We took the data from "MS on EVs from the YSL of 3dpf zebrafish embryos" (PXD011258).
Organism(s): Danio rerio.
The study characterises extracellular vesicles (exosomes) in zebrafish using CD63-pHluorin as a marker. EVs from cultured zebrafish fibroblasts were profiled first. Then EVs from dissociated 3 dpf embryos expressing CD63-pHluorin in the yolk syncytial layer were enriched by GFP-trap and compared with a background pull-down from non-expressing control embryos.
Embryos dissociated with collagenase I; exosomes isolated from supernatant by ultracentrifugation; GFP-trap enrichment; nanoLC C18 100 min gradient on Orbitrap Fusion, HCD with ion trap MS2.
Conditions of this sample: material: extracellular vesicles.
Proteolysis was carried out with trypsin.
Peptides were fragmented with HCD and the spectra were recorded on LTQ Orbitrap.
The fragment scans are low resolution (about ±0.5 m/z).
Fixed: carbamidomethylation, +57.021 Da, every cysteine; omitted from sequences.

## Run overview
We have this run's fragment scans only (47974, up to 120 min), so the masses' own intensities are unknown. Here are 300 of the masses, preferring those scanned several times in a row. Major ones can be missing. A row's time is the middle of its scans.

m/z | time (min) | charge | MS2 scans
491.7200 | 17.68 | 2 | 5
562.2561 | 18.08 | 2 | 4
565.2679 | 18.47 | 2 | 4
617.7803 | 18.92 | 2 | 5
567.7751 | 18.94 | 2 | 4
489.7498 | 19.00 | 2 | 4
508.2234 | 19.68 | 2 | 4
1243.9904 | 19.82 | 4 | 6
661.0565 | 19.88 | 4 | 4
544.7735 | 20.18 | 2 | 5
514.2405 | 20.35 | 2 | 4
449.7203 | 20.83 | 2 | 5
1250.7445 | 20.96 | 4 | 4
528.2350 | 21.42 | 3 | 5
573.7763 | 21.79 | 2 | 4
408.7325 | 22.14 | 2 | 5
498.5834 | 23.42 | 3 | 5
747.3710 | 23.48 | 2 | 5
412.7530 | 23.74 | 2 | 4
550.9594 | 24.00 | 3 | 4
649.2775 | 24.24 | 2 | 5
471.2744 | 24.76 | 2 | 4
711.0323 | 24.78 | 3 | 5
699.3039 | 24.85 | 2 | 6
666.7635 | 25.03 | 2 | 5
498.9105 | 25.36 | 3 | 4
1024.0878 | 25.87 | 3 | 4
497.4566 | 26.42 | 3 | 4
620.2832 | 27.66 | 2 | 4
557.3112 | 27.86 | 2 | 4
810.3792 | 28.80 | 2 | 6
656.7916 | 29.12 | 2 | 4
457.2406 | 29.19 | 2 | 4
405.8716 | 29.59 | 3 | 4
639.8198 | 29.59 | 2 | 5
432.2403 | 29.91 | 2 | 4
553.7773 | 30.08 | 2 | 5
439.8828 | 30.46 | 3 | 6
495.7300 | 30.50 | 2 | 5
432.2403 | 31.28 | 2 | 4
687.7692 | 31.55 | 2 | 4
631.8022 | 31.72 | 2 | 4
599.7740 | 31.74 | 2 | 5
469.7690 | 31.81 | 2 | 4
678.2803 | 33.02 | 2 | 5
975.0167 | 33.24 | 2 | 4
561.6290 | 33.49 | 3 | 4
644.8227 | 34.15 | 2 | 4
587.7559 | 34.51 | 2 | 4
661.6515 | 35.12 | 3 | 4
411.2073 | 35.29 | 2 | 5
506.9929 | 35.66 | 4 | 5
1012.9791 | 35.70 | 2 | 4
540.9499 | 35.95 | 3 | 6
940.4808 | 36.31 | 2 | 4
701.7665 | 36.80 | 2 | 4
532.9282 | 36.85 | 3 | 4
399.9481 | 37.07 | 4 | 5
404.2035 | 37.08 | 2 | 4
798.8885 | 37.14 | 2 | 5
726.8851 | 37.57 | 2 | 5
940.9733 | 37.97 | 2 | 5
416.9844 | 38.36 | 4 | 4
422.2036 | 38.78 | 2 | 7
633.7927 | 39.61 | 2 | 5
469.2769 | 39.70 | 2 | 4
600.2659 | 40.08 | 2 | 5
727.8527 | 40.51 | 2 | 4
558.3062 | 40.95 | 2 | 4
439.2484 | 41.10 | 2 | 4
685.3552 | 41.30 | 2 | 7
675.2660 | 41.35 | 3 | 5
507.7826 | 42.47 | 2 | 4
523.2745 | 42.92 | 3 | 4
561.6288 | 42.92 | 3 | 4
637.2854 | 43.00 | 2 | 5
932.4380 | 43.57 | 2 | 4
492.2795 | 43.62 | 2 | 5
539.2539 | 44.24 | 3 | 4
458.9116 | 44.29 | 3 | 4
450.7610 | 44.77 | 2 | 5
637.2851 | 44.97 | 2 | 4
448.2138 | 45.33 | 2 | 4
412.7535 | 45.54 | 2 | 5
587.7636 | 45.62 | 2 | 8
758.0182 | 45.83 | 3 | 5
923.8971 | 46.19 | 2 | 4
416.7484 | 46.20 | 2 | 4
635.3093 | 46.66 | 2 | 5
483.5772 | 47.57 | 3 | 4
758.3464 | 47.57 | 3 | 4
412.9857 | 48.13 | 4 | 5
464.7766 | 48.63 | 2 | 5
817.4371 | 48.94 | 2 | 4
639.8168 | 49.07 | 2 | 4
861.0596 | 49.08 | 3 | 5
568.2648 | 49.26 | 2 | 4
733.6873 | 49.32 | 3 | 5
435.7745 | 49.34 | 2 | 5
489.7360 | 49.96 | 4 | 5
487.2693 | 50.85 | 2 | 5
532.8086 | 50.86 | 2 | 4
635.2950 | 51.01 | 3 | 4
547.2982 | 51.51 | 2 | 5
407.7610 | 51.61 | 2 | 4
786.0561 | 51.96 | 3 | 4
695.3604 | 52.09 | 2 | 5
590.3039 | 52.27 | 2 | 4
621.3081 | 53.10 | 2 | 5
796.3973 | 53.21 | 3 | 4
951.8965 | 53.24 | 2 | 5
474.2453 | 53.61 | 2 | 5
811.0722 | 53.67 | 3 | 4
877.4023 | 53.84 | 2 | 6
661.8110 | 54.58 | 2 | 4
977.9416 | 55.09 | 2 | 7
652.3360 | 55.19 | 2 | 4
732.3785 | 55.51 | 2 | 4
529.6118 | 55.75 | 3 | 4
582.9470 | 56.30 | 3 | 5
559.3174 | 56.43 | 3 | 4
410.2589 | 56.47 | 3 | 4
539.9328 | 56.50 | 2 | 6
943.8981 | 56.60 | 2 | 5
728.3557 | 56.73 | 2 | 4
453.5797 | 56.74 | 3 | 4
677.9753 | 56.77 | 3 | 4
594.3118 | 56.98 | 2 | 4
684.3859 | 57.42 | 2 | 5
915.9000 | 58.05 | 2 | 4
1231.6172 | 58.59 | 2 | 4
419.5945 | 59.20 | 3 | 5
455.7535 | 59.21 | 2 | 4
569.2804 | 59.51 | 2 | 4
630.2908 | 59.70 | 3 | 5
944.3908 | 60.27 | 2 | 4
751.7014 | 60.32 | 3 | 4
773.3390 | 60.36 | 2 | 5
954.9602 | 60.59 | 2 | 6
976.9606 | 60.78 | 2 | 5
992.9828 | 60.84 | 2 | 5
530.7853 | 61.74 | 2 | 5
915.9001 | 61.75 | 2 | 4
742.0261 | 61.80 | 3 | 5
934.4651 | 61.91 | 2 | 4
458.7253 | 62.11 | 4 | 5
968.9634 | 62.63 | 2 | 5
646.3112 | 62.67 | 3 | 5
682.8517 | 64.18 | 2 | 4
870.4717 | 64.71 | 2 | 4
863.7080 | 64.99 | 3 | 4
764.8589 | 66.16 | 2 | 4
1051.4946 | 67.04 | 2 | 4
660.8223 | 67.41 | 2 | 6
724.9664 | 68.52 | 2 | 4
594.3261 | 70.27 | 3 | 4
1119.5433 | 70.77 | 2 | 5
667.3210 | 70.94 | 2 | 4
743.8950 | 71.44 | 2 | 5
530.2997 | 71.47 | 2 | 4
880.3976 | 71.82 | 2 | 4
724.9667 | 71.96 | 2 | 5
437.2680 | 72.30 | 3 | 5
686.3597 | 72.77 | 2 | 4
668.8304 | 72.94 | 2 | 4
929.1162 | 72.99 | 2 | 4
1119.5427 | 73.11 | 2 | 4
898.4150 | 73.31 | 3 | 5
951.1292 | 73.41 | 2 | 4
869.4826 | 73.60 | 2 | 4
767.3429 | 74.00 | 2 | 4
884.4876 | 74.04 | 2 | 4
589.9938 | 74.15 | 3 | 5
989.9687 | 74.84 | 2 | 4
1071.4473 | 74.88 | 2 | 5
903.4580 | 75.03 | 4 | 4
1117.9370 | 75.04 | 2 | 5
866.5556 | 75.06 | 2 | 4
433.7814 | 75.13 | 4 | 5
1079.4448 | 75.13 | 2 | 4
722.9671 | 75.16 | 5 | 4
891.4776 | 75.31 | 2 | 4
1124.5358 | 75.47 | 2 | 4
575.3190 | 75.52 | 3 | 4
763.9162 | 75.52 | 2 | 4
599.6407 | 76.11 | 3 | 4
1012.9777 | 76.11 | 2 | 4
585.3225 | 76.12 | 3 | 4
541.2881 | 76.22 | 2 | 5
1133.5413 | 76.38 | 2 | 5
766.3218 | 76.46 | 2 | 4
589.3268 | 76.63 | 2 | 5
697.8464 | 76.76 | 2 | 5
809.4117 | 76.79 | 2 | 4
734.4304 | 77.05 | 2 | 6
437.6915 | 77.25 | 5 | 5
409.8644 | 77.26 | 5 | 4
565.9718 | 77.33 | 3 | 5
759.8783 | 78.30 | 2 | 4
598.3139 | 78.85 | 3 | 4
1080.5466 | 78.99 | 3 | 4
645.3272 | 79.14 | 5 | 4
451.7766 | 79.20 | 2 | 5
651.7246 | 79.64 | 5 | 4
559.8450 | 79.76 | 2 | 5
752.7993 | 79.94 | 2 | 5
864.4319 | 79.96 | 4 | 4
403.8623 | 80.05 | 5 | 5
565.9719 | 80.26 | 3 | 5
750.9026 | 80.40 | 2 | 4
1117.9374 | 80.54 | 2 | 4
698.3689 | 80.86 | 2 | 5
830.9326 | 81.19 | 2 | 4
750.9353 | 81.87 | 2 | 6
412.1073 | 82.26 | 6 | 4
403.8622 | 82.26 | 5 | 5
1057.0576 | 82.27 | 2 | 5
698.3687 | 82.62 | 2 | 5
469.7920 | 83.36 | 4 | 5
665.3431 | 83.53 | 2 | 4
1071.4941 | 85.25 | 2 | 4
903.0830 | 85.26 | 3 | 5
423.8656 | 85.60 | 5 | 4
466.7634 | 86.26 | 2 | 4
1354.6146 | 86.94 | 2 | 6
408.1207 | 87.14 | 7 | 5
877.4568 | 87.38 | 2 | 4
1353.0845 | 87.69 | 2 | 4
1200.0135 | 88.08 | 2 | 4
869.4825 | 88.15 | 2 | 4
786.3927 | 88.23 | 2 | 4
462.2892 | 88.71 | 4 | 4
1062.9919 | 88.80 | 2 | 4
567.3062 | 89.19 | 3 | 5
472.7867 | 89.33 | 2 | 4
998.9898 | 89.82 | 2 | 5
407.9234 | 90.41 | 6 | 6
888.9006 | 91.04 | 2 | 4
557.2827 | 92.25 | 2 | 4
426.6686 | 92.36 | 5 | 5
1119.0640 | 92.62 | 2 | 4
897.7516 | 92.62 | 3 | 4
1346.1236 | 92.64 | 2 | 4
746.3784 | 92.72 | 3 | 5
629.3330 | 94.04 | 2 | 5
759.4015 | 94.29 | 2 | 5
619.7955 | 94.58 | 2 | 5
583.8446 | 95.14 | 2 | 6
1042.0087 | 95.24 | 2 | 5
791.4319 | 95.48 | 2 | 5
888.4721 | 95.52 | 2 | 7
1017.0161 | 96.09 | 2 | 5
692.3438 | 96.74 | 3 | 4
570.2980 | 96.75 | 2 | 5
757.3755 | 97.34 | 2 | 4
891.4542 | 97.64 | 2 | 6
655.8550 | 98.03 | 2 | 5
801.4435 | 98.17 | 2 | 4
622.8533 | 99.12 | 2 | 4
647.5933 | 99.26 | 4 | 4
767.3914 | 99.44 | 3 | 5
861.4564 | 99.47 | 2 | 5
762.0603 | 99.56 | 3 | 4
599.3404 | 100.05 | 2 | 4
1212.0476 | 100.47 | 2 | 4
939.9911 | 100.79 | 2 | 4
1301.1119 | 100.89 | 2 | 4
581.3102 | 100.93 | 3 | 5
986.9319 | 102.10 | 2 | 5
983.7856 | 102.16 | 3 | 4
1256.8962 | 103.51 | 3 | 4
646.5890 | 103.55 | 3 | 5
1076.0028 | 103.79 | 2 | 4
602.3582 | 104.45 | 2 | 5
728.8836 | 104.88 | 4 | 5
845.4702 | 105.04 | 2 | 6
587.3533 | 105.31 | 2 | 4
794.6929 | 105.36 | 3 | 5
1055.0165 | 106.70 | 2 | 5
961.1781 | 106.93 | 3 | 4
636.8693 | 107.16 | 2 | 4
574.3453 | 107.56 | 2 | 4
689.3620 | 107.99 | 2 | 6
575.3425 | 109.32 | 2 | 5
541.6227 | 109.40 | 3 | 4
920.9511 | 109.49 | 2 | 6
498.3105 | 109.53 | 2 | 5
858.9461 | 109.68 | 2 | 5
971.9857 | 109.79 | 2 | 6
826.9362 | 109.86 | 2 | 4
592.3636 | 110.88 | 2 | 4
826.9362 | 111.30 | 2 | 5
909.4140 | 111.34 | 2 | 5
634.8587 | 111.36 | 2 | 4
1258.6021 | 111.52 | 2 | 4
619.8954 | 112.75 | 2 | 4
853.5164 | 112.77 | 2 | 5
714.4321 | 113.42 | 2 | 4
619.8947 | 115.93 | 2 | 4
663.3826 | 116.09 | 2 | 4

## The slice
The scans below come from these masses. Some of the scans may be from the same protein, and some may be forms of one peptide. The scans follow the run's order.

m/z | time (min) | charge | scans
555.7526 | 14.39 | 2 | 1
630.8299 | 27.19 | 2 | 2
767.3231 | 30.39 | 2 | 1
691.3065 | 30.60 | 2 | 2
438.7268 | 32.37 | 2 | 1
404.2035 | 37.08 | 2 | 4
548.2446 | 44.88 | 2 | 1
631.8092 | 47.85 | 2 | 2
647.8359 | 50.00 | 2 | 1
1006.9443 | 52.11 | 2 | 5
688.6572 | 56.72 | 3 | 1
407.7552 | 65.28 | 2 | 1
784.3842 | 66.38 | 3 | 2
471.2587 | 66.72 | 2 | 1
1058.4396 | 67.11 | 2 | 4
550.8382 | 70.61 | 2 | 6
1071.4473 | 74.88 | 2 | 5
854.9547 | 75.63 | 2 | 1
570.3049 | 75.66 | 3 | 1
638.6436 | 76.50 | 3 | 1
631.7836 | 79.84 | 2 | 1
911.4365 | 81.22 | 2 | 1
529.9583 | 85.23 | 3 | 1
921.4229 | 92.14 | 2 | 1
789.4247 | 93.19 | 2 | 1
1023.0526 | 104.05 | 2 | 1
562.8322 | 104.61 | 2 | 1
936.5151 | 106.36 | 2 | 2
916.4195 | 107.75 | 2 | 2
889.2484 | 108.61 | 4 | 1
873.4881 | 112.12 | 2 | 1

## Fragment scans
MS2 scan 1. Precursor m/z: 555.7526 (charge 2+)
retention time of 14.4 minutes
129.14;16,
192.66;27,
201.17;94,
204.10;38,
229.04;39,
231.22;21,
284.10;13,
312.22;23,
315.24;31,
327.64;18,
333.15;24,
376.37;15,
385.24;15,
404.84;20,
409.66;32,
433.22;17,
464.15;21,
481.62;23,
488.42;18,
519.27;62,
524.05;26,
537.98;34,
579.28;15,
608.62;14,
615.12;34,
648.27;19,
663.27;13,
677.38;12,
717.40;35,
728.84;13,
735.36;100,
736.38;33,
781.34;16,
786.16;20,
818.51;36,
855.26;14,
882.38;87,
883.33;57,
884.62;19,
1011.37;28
Candidates: {"VEM[Oxidation]SESVEGK": "99%"}
Protein: Apolipoprotein B-100 (apoba, A0A8N7T7N7)
Identified fragments:
y2 204.10
y3 333.15
y5 519.27
y6 648.27
y7 735.36
y8 882.38
y9 1011.37
b2 229.04
y1-H2O 129.14
a2 201.17
y7 M+1 736.38
y8 M+1 883.33

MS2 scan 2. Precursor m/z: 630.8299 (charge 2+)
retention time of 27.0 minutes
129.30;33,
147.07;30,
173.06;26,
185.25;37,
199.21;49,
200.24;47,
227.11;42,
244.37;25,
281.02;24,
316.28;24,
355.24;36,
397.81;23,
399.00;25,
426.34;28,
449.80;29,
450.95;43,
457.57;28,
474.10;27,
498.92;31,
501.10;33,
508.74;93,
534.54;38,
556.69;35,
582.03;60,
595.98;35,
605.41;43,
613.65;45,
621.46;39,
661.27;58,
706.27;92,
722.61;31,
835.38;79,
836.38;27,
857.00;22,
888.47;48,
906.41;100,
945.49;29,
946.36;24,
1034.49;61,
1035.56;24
Candidates: none found

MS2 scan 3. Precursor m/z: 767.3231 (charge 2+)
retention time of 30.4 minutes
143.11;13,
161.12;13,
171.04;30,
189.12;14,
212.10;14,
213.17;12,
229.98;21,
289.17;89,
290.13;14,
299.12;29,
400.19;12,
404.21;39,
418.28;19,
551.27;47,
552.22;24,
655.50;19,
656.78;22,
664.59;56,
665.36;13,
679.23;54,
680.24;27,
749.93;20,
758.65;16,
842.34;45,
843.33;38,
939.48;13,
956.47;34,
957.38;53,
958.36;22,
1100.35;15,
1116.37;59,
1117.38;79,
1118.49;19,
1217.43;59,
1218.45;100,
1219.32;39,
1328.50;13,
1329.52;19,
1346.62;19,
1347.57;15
Candidates: {"STQTCNYQFDNR": "99%"}
Protein: Apolipoprotein B-100 (apoba, A0A8N7T7N7)
Identified fragments:
y3 404.21
y4 551.27
y5 679.23
y6 842.34
y7 956.47
y8 1116.37
y9 1217.43
b2 189.12
b4 418.28
y7-NH3 939.48
y10-NH3 1328.50
b2-H2O 171.04
b3-H2O 299.12
b4-H2O 400.19
a2 161.12
y2 or a3 289.17
y5 M+1 680.24

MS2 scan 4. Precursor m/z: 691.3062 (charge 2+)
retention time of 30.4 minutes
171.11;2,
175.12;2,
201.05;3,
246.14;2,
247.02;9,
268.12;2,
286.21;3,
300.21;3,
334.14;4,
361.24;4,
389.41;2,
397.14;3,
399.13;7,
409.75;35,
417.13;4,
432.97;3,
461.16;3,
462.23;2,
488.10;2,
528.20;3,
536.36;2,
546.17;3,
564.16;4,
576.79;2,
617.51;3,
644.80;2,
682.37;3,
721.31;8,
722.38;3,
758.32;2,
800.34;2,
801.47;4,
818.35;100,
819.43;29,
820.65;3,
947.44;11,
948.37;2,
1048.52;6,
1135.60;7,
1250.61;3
Candidates: {"MDSTEPPYSQAR": "99%"}
Protein: Elongation factor 1-alpha (eef1a, Q92005)
Identified fragments:
y1 175.12
y2 246.14
y4 461.16
y6 721.31
y6^2 361.24
y7 818.35
y7^2 409.75
y8 947.44
y9 1048.52
y10 1135.60
y11 1250.61
b2 247.02
b3 334.14
b5 564.16
b7 758.32
y7-H2O 800.34
b4-H2O 417.13
b5-H2O 546.17
precursor-H2O^2 682.37
y6 M+1 722.38
y7 M+1 819.43
y8 M+1 948.37

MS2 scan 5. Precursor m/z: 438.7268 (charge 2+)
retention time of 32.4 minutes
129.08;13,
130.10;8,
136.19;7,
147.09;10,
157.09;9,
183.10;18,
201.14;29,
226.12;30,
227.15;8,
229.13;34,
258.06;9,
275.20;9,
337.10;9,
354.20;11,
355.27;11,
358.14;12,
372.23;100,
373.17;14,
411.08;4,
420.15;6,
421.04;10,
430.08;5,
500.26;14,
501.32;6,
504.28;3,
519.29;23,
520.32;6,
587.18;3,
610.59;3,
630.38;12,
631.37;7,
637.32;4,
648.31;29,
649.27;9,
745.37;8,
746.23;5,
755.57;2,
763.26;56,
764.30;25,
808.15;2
Candidates: {"LDEFPQK": "99%"}
Protein: Apolipoprotein B-100 (apoba, A0A8N7T7N7)
Identified fragments:
y1 147.09
y2 275.20
y3 372.23
y4 519.29
y5 648.31
y6 763.26
b2 229.13
b3 358.14
y1-H2O 129.08
y2-NH3 258.06
y3-H2O 354.20
y5-H2O 630.38
y6-H2O 745.37
a2 201.14
y3 M+1 373.17
y4 M+1 520.32
y5 M+1 649.27
y6 M+1 764.30

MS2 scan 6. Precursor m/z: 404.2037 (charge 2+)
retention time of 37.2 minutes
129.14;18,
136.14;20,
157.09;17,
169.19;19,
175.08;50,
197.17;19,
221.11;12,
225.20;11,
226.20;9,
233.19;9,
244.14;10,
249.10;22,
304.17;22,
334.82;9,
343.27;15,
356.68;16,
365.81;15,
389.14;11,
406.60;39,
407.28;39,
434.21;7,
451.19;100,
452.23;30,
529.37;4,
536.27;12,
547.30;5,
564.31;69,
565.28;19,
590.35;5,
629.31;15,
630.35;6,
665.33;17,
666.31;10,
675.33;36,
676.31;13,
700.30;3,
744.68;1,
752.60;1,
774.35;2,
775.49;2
Candidates: {"AGDLFER": "98%"}
Protein: Intraflagellar transport protein 172 homolog (ift172, Q5RHH4)
Identified fragments:
y1 175.08
y2 304.17
y3 451.19
y4 564.31
b2 129.14
b3 244.14
y1-H2O 157.09
y3-NH3 434.21
y4-NH3 547.30
y3 M+1 452.23
y4 M+1 565.28

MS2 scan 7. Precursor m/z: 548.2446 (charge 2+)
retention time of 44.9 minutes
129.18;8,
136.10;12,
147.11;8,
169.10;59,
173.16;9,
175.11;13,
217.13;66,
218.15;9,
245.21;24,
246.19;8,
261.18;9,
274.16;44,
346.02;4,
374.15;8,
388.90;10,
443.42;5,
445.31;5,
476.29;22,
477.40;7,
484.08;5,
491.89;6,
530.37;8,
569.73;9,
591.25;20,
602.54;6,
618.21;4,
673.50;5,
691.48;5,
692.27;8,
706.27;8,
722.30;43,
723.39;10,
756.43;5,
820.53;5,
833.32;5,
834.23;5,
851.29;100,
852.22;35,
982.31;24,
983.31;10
Candidates: {"LMEMDSDVR": "99%"}
Protein: Apolipoprotein B-100 (apoba, A0A8N7T7N7)
Identified fragments:
y1 175.11
y2 274.16
y4 476.29
y5 591.25
y6 722.30
y7 851.29
y8 982.31
y8^2 491.89
b2 245.21
b3 374.15
y7-H2O 833.32
a2 217.13
a3 346.02
y4 M+1 477.40
y6 M+1 723.39
y7 M+1 852.22
y8 M+1 983.31

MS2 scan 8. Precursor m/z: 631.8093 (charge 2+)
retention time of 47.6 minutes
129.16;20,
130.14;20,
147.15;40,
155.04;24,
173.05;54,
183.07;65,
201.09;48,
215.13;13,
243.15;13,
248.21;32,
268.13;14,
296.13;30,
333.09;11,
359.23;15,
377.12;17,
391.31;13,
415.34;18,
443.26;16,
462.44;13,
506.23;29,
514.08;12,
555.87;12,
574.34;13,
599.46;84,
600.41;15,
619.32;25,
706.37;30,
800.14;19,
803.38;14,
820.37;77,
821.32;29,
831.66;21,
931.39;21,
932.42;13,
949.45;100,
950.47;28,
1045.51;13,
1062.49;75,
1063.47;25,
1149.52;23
Candidates: {"EALTADLGDTEK": "90%"}
Protein: Pericentrin isoform X1 (pcnt, A0AC58JQD6)
Identified fragments:
y1 147.15
y3 377.12
y9 949.45
y10 1062.49
b2 201.09
b4 415.34
y1-H2O 129.16
y1-NH3 130.14
y3-H2O 359.23
y9-H2O 931.39
y10-NH3 1045.51
b2-H2O 183.07
b3-H2O 296.13
a2 173.05
y9 M+1 950.47
y10 M+1 1063.47

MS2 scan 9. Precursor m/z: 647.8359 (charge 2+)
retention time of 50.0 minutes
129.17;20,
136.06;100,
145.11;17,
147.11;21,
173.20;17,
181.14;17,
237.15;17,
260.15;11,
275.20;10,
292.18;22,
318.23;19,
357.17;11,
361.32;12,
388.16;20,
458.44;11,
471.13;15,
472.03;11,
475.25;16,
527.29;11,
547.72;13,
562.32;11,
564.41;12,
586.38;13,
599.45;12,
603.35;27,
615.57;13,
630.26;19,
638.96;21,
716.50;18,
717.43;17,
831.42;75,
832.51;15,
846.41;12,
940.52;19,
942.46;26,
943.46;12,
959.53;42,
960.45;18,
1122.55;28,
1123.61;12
Candidates: {"ATYQDIQNTIK": "99%"}
Protein: DNA-directed RNA polymerase subunit (polr2a, A0A0R4IMS9)
Identified fragments:
y1 147.11
y2 260.15
y3 361.32
y4 475.25
y5 603.35
y6 716.50
y7 831.42
y8 959.53
y9 1122.55
b2 173.20
y1-H2O 129.17
y8-NH3 942.46
b3-H2O 318.23
a2 145.11
precursor-H2O^2 638.96
immonium Y 136.06
y7 M+1 832.51
y8-NH3 M+1 943.46
y8 M+1 960.45
y9 M+1 1123.61

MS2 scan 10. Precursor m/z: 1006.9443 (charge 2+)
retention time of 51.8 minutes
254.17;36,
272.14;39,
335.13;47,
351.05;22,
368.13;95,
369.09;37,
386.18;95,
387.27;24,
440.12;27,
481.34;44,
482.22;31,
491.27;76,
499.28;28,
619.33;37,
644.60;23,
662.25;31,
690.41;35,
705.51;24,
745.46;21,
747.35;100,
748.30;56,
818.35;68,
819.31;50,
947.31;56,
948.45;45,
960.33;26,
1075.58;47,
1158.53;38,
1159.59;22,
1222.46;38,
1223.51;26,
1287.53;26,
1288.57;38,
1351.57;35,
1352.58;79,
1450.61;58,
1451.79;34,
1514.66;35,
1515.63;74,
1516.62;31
Candidates: no reliable match

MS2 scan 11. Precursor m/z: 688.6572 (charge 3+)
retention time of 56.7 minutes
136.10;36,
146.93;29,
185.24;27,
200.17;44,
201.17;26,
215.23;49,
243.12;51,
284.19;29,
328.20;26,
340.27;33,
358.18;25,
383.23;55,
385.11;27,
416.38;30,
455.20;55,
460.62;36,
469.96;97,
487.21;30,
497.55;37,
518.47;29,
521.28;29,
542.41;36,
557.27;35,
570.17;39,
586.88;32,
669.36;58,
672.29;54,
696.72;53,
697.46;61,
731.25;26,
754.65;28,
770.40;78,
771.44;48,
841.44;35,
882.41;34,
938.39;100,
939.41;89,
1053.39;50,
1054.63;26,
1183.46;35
Candidates: {"QADIEDPLEDPATGDNVHK": "99%"}
Protein: V-type proton ATPase subunit a (atp6v0a1a, Q6NY92)
Identified fragments:
y1 146.93
y2 284.19
y3 383.23
y6 669.36
y7 770.40
y8 841.44
y9 938.39
y9^2 469.96
y10 1053.39
y13^2 696.72
y14^2 754.65
b2 200.17
b5 557.27
b6 672.29
b8 882.41
y10-H2O^2 518.47
y7 M+1 771.44

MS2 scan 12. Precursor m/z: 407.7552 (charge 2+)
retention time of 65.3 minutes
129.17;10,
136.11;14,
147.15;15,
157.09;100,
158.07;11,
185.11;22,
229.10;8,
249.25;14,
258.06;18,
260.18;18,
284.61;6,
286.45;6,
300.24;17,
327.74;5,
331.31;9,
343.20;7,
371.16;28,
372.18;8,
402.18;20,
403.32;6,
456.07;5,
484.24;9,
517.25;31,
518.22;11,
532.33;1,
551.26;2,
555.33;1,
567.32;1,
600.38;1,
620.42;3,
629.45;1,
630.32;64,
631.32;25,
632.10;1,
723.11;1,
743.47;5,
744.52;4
Candidates: {"ALLDAALK": "99%"}
Protein: Apolipoprotein B-100 (apoba, A0A8N7T7N7)
Identified fragments:
y1 147.15
y2 260.18
y3 331.31
y4 402.18
y5 517.25
y6 630.32
y7 743.47
b2 185.11
b5 484.24
b6 555.33
y1-H2O 129.17
a2 157.09
y4 M+1 403.32
y5 M+1 518.22
y6 M+1 631.32

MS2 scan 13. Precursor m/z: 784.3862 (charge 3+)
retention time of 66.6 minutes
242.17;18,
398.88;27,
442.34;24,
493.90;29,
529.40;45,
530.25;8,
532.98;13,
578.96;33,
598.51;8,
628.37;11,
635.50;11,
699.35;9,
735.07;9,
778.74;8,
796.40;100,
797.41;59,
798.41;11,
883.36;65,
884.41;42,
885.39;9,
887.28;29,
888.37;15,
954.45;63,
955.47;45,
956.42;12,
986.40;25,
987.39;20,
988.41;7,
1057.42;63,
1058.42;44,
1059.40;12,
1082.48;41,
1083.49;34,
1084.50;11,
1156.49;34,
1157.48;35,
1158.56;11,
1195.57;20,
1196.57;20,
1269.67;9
Candidates: {"YAAATGGPPPTPLPNMDQAGTPAR": "90%"}
Protein: Zinc finger transcription factor detour (gli1, Q800Z9)
Identified fragments:
y11 1157.48
y14^2 735.07
b10 883.36
b10^2 442.34
b20^2 954.45
precursor-H2O^3 778.74
b10 M+1 884.41
y11 M+1 1158.56

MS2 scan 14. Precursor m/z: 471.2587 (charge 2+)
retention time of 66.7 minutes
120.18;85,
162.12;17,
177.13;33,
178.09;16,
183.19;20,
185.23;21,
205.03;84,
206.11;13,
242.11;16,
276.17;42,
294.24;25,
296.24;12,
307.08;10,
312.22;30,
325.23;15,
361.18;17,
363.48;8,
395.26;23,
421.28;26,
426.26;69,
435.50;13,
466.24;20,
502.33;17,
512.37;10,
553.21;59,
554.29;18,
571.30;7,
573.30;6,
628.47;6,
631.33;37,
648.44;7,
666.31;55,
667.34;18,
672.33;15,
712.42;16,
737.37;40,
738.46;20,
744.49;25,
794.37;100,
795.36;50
Candidates: {"FGALSATFK": "99%"}
Protein: Apolipoprotein B-100 (apoba, A0A8N7T7N7)
Identified fragments:
y2 294.24
y3 395.26
y4 466.24
y5 553.21
y6 666.31
y7 737.37
y8 794.37
b2 205.03
a2 177.13
a4 361.18
b3 or y2-H2O 276.17
y5 M+1 554.29
y6 M+1 667.34
y7 M+1 738.46

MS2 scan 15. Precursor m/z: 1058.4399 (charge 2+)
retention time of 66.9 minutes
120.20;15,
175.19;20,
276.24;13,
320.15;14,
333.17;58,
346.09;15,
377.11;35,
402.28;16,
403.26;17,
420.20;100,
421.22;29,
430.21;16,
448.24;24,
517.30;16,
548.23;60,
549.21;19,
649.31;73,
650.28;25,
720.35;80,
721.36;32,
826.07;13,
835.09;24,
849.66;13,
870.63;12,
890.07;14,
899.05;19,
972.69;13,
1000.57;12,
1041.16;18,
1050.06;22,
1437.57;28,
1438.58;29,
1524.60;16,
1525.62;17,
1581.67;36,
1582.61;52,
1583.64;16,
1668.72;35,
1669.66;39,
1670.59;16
Candidates: {"M[Oxidation]ATQSDLMELEMAM[Oxidation]DPDR": "75%", "M[Oxidation]ATQSDLM[Oxidation]ELEMAMDPDR": "10%"}
Protein: Catenin beta-1 (ctnnb1, F1QGH7)
Identified fragments, assuming the first:
y1 175.19
y5 649.31
y6 720.35
y13 1581.67
y14 1668.72
y14^2 835.09
y15^2 899.05
b3 320.15
b4 448.24
b6 650.28
y14-H2O^2 826.07
y15-H2O^2 890.07
b4-H2O 430.21
b5-H2O 517.30
a1 120.20
a4 420.20
y6 M+1 721.36
y14 M+1 1669.66

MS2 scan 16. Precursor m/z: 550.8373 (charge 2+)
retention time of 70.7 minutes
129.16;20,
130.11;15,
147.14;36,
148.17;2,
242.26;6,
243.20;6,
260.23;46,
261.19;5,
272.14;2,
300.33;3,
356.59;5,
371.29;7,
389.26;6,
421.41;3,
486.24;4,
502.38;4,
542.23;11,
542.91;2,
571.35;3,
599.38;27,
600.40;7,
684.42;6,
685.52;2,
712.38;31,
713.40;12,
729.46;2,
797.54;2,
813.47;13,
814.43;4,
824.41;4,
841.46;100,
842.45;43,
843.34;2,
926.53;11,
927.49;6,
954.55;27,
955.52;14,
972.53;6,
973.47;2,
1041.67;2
Candidates: {"KDKEVLQLK": "85%"}
Identified fragments:
y1 147.14
y2 260.23
y6 729.46
y8 972.53
b7 841.46
b8 954.55
y1-H2O 129.16
y2-NH3 243.20
y3-NH3 371.29
y6-NH3 712.38
b7-NH3 824.41
a7 813.47
a8 926.53
b7 M+1 842.45
y8 M+1 973.47

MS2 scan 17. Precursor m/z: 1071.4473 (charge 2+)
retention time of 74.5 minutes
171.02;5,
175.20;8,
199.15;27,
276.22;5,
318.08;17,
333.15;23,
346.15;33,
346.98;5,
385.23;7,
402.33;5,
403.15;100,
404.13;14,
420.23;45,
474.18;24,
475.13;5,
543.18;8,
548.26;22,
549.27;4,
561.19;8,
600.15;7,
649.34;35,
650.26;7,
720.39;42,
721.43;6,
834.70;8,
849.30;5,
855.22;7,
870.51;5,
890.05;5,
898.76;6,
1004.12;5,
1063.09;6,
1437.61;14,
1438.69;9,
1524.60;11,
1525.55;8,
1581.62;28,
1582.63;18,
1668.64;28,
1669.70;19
Candidates: {"[Acetyl]-MATQSDLMELEMAMDP[Oxidation]DR": "45%", "[Acetyl]-MATQSDLMELEMAM[Oxidation]DPDR": "40%"}
Protein: Catenin beta-1 (ctnnb1, F1QGH7)
Identified fragments, assuming the first:
y1 175.20
y3 403.15
y5 649.34
y6 720.39
y13 1581.62
y14 1668.64
y14^2 834.70
y15^2 898.76
b3 346.15
b4 474.18
b5 561.19
y3-H2O 385.23
y15-H2O^2 890.05
b5-H2O 543.18
a3 318.08
y3 M+1 404.13
b4 M+1 475.13
y5 M+1 650.26
y6 M+1 721.43
y13 M+1 1582.63
y14 M+1 1669.70

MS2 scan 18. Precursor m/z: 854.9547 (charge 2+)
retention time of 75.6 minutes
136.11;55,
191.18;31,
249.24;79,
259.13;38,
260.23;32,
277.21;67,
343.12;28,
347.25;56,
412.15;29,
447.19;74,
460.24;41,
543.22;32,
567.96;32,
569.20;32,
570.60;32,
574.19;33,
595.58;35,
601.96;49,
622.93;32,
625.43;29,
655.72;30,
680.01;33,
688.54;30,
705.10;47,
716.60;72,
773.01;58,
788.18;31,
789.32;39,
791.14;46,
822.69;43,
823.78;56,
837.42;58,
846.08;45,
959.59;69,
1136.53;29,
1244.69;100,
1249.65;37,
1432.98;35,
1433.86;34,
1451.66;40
Candidates: {"YLSTPDKDTDLLSLK": "99%"}
Protein: Apolipoprotein B-100 (apoba, A0A8N7T7N7)
Identified fragments:
y2 260.23
y3 347.25
y4 460.24
y6 688.54
y7 789.32
y11 1244.69
y11^2 622.93
b2 277.21
b10 1136.53
b11 1249.65
b11^2 625.43
b2-H2O 259.13
b4-H2O 447.19
a2 249.24
precursor-H2O^2 846.08

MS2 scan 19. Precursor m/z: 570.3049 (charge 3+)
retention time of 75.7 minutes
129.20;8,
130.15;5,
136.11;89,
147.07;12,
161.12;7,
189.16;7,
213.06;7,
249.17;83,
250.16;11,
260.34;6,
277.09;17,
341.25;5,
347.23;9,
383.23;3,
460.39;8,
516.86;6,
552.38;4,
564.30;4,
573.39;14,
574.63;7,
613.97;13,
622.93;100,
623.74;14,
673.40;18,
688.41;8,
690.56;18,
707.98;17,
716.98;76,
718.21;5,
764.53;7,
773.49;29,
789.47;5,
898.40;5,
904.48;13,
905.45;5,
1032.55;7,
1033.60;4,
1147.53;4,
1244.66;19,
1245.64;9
Same neutral mass as scan 18, at another charge and at about the same time. The peaks in common include scan 18's b2, y2, y3, y4, y6, y7, y11 and y11^2.
Candidates: {"YLSTPDKDTDLLSLK": "99%"}
Protein: Apolipoprotein B-100 (apoba, A0A8N7T7N7)
Identified fragments:
y1 147.07
y2 260.34
y3 347.23
y4 460.39
y5 573.39
y6 688.41
y7 789.47
y8 904.48
y9 1032.55
y9^2 516.86
y10 1147.53
y10^3 383.23
y11 1244.66
y11^2 622.93
y13^2 716.98
b2 277.09
y11-H2O^2 613.97
y13-H2O^2 707.98
y14-H2O^2 764.53
a2 249.17
precursor-H2O^3 564.30
immonium Y 136.11
y8 M+1 905.45
y9 M+1 1033.60
y11 M+1 1245.64

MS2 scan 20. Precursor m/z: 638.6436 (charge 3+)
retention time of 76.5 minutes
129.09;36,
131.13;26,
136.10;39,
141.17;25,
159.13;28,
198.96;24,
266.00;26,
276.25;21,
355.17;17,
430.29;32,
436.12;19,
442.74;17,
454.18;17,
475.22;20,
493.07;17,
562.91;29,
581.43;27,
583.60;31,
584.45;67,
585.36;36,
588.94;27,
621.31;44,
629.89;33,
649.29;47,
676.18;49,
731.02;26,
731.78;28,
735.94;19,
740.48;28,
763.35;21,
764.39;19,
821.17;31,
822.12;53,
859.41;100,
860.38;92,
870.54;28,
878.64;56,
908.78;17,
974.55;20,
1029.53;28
Candidates: {"GTNYQSPHGIPIDMLDR": "99%"}
Protein: RuvB-like 2 (ruvbl2, P83571)
Identified fragments:
y5 649.29
y7 859.41
y7^2 430.29
y9 1029.53
y10^2 583.60
y12^2 676.18
y14^2 821.17
y15^2 878.64
b2 159.13
b4 436.12
b16^2 870.54
y13-H2O^2 731.02
b2-H2O 141.17
a2 131.13
immonium Y 136.10

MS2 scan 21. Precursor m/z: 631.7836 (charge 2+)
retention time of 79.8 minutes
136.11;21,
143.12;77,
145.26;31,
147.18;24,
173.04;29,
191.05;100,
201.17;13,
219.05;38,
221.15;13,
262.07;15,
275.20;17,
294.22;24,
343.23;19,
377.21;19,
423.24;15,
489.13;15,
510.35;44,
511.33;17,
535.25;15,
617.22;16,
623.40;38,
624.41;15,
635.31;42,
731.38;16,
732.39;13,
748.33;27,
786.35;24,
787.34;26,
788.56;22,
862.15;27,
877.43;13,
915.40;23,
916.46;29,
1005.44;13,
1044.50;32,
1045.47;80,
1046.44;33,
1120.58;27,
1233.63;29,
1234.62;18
Candidates: {"SMEEYISEFK": "99%"}
Protein: Apolipoprotein B-100 (apoba, A0A8N7T7N7)
Identified fragments:
y1 147.18
y2 294.22
y3 423.24
y4 510.35
y5 623.40
y6 786.35
y7 915.40
y8 1044.50
b2 219.05
b2-H2O 201.17
a2 191.05
immonium Y 136.11
y4 M+1 511.33
y5 M+1 624.41

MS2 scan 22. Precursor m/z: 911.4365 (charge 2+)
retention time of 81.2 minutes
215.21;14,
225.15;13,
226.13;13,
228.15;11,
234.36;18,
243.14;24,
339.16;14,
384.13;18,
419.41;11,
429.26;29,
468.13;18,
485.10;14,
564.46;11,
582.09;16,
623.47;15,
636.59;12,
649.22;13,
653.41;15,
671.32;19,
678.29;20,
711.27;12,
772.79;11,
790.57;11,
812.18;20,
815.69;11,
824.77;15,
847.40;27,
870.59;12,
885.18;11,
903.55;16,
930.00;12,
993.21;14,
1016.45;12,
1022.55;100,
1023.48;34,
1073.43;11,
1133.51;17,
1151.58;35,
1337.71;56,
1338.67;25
Candidates: {"ELNQWEPLTEYGQSK": "99%"}
Protein: Transformation/transcription domain-associated protein (trrap, A0A0R4ITC5)
Identified fragments:
y2 234.36
y4 419.41
y5 582.09
y6 711.27
y7 812.18
y9 1022.55
y10 1151.58
y11 1337.71
y13^2 790.57
b2 243.14
b4 485.10
b5 671.32
y10-H2O 1133.51
b2-H2O 225.15
b3-H2O 339.16
b4-NH3 468.13
b5-H2O 653.41
a2 215.21
y9 M+1 1023.48
y11 M+1 1338.67

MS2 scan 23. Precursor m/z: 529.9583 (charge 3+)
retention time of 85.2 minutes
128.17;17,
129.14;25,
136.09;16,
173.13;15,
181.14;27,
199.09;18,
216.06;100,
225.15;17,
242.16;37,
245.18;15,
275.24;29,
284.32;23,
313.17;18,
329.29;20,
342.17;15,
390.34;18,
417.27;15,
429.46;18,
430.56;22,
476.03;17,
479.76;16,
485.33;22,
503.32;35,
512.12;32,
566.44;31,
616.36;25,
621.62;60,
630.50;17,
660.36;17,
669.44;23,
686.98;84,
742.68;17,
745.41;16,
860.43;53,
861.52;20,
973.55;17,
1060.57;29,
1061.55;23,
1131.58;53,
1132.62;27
Candidates: {"SQLQASIDEILDKK": "99%"}
Protein: Apolipoprotein B-100 (apoba, A0A8N7T7N7)
Identified fragments:
y2 275.24
y3 390.34
y4 503.32
y5 616.36
y6 745.41
y7 860.43
y7^2 430.56
y8 973.55
y9 1060.57
y10 1131.58
y10^2 566.44
y11^2 630.50
y12^2 686.98
b2 216.06
b3 329.29
y4-H2O 485.33
b2-NH3 199.09
y7 M+1 861.52
y9 M+1 1061.55
y10 M+1 1132.62

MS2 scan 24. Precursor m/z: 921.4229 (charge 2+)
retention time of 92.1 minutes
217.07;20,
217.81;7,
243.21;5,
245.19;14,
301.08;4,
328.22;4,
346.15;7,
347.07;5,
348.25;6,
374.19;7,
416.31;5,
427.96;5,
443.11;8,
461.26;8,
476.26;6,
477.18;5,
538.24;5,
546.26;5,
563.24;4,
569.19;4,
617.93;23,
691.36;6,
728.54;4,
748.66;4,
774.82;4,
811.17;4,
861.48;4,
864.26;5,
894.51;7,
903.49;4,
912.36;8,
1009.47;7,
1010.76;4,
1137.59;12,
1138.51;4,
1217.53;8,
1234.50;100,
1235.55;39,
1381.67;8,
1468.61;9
Candidates: {"MLESFPQDDLQEFSR": "99%"}
Protein: Apolipoprotein B-100 (apoba, A0A8N7T7N7)
Identified fragments:
y4 538.24
y7 894.51
y8 1009.47
y9 1137.59
y9^2 569.19
y10 1234.50
y10^2 617.93
y11 1381.67
y11^2 691.36
y12 1468.61
b2 245.19
b3 374.19
b4 461.26
y10-NH3 1217.53
b4-H2O 443.11
a2 217.07
a3 346.15
precursor-H2O^2 912.36
y9 M+1 1138.51
y10 M+1 1235.55

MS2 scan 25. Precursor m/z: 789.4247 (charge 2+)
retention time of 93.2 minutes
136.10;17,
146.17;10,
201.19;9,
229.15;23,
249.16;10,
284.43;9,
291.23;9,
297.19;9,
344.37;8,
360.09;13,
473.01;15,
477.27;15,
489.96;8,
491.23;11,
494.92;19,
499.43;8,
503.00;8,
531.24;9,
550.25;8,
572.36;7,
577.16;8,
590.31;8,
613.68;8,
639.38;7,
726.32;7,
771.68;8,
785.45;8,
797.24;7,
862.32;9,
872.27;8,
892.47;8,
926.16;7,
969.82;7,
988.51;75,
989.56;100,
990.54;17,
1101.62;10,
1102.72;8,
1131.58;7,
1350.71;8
Candidates: {"VEFTLPGTTEVISGK": "90%"}
Protein: Apolipoprotein B-100 (apoba, A0A8N7T7N7)
Identified fragments:
y3 291.23
y10 988.51
y10^2 494.92
y11 1101.62
b2 229.15
b4 477.27
b5 590.31
b5-H2O 572.36
b7-H2O 726.32
a2 201.19
y11 M+1 1102.72

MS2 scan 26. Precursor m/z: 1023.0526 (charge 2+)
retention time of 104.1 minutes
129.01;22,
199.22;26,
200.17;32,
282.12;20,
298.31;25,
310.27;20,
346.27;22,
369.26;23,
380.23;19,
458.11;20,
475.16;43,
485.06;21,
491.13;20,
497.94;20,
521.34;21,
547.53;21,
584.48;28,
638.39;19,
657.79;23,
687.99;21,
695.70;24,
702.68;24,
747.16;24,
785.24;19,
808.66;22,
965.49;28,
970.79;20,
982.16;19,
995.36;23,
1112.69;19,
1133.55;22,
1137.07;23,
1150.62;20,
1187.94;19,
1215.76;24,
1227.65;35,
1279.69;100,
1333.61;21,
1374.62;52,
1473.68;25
Candidates: no confident match

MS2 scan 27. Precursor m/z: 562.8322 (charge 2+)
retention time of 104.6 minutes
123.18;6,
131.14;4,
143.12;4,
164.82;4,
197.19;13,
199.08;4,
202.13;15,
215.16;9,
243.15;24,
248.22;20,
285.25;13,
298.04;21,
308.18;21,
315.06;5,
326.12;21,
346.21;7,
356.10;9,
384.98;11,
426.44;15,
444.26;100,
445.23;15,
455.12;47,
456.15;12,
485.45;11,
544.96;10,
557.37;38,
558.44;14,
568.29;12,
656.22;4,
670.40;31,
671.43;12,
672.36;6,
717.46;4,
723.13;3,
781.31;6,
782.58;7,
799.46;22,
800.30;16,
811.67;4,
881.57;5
Candidates: {"[Gln->pyro-Glu]-QTIELIPVTK": "99%"}
Protein: Protein SSUH2 homolog (ssuh2, Q08C76)
Identified fragments:
y2 248.22
y4 444.26
y5 557.37
y6 670.40
y7 799.46
b3 326.12
b4 455.12
b5 568.29
y7-H2O 781.31
y7-NH3 782.58
b3-H2O 308.18
a3 298.04
y4 M+1 445.23
b4 M+1 456.15
y5 M+1 558.44
y6 M+1 671.43

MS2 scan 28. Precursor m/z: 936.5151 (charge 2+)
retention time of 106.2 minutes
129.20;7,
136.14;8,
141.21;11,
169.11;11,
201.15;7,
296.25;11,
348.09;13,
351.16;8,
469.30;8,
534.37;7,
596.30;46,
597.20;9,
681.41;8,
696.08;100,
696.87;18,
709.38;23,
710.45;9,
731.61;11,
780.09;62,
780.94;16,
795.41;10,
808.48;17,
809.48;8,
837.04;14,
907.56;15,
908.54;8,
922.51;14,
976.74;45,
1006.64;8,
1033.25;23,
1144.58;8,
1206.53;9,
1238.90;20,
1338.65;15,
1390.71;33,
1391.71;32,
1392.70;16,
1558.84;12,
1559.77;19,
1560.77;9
Candidates: {"LSIPAPSGNIQLFSVSNK": "99%"}
Protein: Apolipoprotein B-100 (apoba, A0A8N7T7N7)
Identified fragments:
y3 348.09
y5 534.37
y6 681.41
y8 922.51
y11 1206.53
y13 1390.71
y13^2 696.08
y14^2 731.61
y15 1558.84
y15^2 780.09
b2 201.15
b13 1338.65
y1-H2O 129.20
b3-H2O 296.25
y13 M+1 1391.71

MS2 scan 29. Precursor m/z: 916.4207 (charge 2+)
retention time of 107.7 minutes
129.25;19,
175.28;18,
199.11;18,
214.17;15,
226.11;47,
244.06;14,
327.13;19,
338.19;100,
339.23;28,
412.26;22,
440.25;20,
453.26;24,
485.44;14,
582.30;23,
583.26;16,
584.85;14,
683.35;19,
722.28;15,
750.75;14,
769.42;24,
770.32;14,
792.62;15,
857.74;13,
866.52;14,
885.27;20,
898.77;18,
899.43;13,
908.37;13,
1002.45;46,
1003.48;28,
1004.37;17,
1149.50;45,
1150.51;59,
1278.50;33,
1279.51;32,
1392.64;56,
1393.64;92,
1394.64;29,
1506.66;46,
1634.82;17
Candidates: {"TPQINEFSFWEDYR": "99%"}
Protein: Apolipoprotein B-100 (apoba, A0A8N7T7N7)
Identified fragments:
y1 175.28
y2 338.19
y3 453.26
y4 582.30
y7 1002.45
y8 1149.50
y9 1278.50
y10 1392.64
b2 199.11
b3 327.13
b4 440.25
b6 683.35
b8-H2O 899.43
a4 412.26
precursor-NH3^2 908.37
y7 M+1 1003.48
y9 M+1 1279.51

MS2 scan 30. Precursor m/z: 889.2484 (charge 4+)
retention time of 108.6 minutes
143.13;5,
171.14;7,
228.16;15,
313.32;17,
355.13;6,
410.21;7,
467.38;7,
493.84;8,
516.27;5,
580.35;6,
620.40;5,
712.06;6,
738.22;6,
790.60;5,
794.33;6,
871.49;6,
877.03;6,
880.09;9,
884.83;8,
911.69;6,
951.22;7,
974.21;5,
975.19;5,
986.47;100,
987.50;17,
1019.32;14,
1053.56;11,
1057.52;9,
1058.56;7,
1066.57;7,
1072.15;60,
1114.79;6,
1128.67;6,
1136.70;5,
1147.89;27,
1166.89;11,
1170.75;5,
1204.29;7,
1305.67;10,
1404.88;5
Candidates: {"IGGIGTVPVGRVETGLLKPGM[Oxidation]VVTFAPVNVTTEVK at M+2": "35%", "IGGIGTVPVGRVETGLLKP[Oxidation]GMVVTFAPVNVTTEVK at M+2": "35%", "IGGIGTVPVGRVETGLLKPGM[Oxidation]VVTFAPVN[Deamidated]VTTEVK at M+1": "15%"}
Protein: a variant or close relative of Elongation factor 1-alpha (eef1a, Q92005)
Identified fragments, assuming the first:
y7 790.60
y9 986.47
y9^2 493.84
y10 1057.52
y12 1305.67
y13 1404.88
b2 171.14
b3 228.16
b9 794.33
y8-H2O 871.49
b7-H2O 580.35
a2 143.13
a4 313.32
y9 M+1 987.50
y10 M+1 1058.56

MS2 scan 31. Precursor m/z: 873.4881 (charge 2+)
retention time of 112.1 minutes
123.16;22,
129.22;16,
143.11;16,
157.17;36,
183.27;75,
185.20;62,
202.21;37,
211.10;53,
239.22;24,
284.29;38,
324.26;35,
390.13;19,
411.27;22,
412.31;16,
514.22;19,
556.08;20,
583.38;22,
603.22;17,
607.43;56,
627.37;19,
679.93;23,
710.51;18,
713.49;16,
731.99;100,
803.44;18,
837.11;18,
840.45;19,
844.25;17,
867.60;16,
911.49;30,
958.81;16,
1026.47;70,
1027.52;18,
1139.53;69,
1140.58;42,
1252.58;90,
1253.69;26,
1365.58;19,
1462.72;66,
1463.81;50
Candidates: {"AIVPILLDANVTTYDK": "99%"}
Protein: Syntaxin-binding protein 1 (stxbp1a, A0A0R4IQM9)
Identified fragments:
y5 627.37
y7 840.45
y8 911.49
y9 1026.47
y9^2 514.22
y10 1139.53
y11 1252.58
y12 1365.58
y13 1462.72
y13^2 731.99
b2 185.20
b3 284.29
b6 607.43
y1-H2O 129.22
a2 157.17
y9 M+1 1027.52
y10 M+1 1140.58
y11 M+1 1253.69
y13 M+1 1463.81

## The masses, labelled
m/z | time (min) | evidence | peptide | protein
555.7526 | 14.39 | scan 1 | VEM[Oxidation]SESVEGK | apoba
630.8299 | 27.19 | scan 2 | unassigned | -
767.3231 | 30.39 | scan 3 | STQTCNYQFDNR | apoba
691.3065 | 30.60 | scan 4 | MDSTEPPYSQAR | eef1a
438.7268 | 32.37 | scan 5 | LDEFPQK | apoba
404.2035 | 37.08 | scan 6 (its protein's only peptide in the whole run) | AGDLFER | ift172 (rests on one peptide)
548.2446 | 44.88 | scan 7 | LMEMDSDVR | apoba
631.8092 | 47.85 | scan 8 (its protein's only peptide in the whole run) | EALTADLGDTEK | pcnt (rests on one peptide)
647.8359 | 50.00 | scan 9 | ATYQDIQNTIK | polr2a
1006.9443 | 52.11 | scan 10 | unassigned | -
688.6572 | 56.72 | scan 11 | QADIEDPLEDPATGDNVHK | atp6v0a1a
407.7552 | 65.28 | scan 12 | ALLDAALK | apoba
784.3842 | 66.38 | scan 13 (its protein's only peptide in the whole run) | YAAATGGPPPTPLPNMDQAGTPAR | gli1 (rests on one peptide)
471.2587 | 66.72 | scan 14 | FGALSATFK | apoba
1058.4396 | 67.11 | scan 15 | M[Oxidation]ATQSDLMELEMAM[Oxidation]DPDR (site uncertain) | ctnnb1
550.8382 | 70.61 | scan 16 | KDKEVLQLK | -
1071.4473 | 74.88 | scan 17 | [Acetyl]-MATQSDLMELEMAMDP[Oxidation]DR (site uncertain) | ctnnb1
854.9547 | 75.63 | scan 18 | YLSTPDKDTDLLSLK | apoba
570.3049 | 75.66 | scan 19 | YLSTPDKDTDLLSLK | apoba
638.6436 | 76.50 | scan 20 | GTNYQSPHGIPIDMLDR | ruvbl2
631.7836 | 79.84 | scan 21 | SMEEYISEFK | apoba
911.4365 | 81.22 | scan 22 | ELNQWEPLTEYGQSK | trrap
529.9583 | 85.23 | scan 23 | SQLQASIDEILDKK | apoba
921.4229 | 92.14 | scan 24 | MLESFPQDDLQEFSR | apoba
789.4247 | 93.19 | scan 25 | VEFTLPGTTEVISGK | apoba
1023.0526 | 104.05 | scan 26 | unassigned | -
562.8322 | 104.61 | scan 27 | [Gln->pyro-Glu]-QTIELIPVTK | ssuh2
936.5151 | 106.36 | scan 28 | LSIPAPSGNIQLFSVSNK | apoba
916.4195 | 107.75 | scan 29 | TPQINEFSFWEDYR | apoba
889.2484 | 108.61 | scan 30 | IGGIGTVPVGRVETGLLKPGM[Oxidation]VVTFAPVNVTTEVK at M+2 (modification uncertain) | a variant or close relative of eef1a
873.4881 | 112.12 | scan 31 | AIVPILLDANVTTYDK | stxbp1a

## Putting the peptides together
- Scans 1, 3, 5, 7, 12, 14, 18, 19, 21, 23, 24, 25, 28 and 29: 13 peptides of Apolipoprotein B-100 (apoba, A0A8N7T7N7). These scans cover residues 229-240, 520-528, 731-740, 901-918, 1177-1190, 2065-2071, 3084-3097, 3603-3612, 3851-3859, 4009-4023, 4124-4138, 4157-4164 and 4222-4236 of its 4416 residues.
- Scans 4 and 30: 2 peptides of Elongation factor 1-alpha (eef1a, Q92005) or of its close relatives.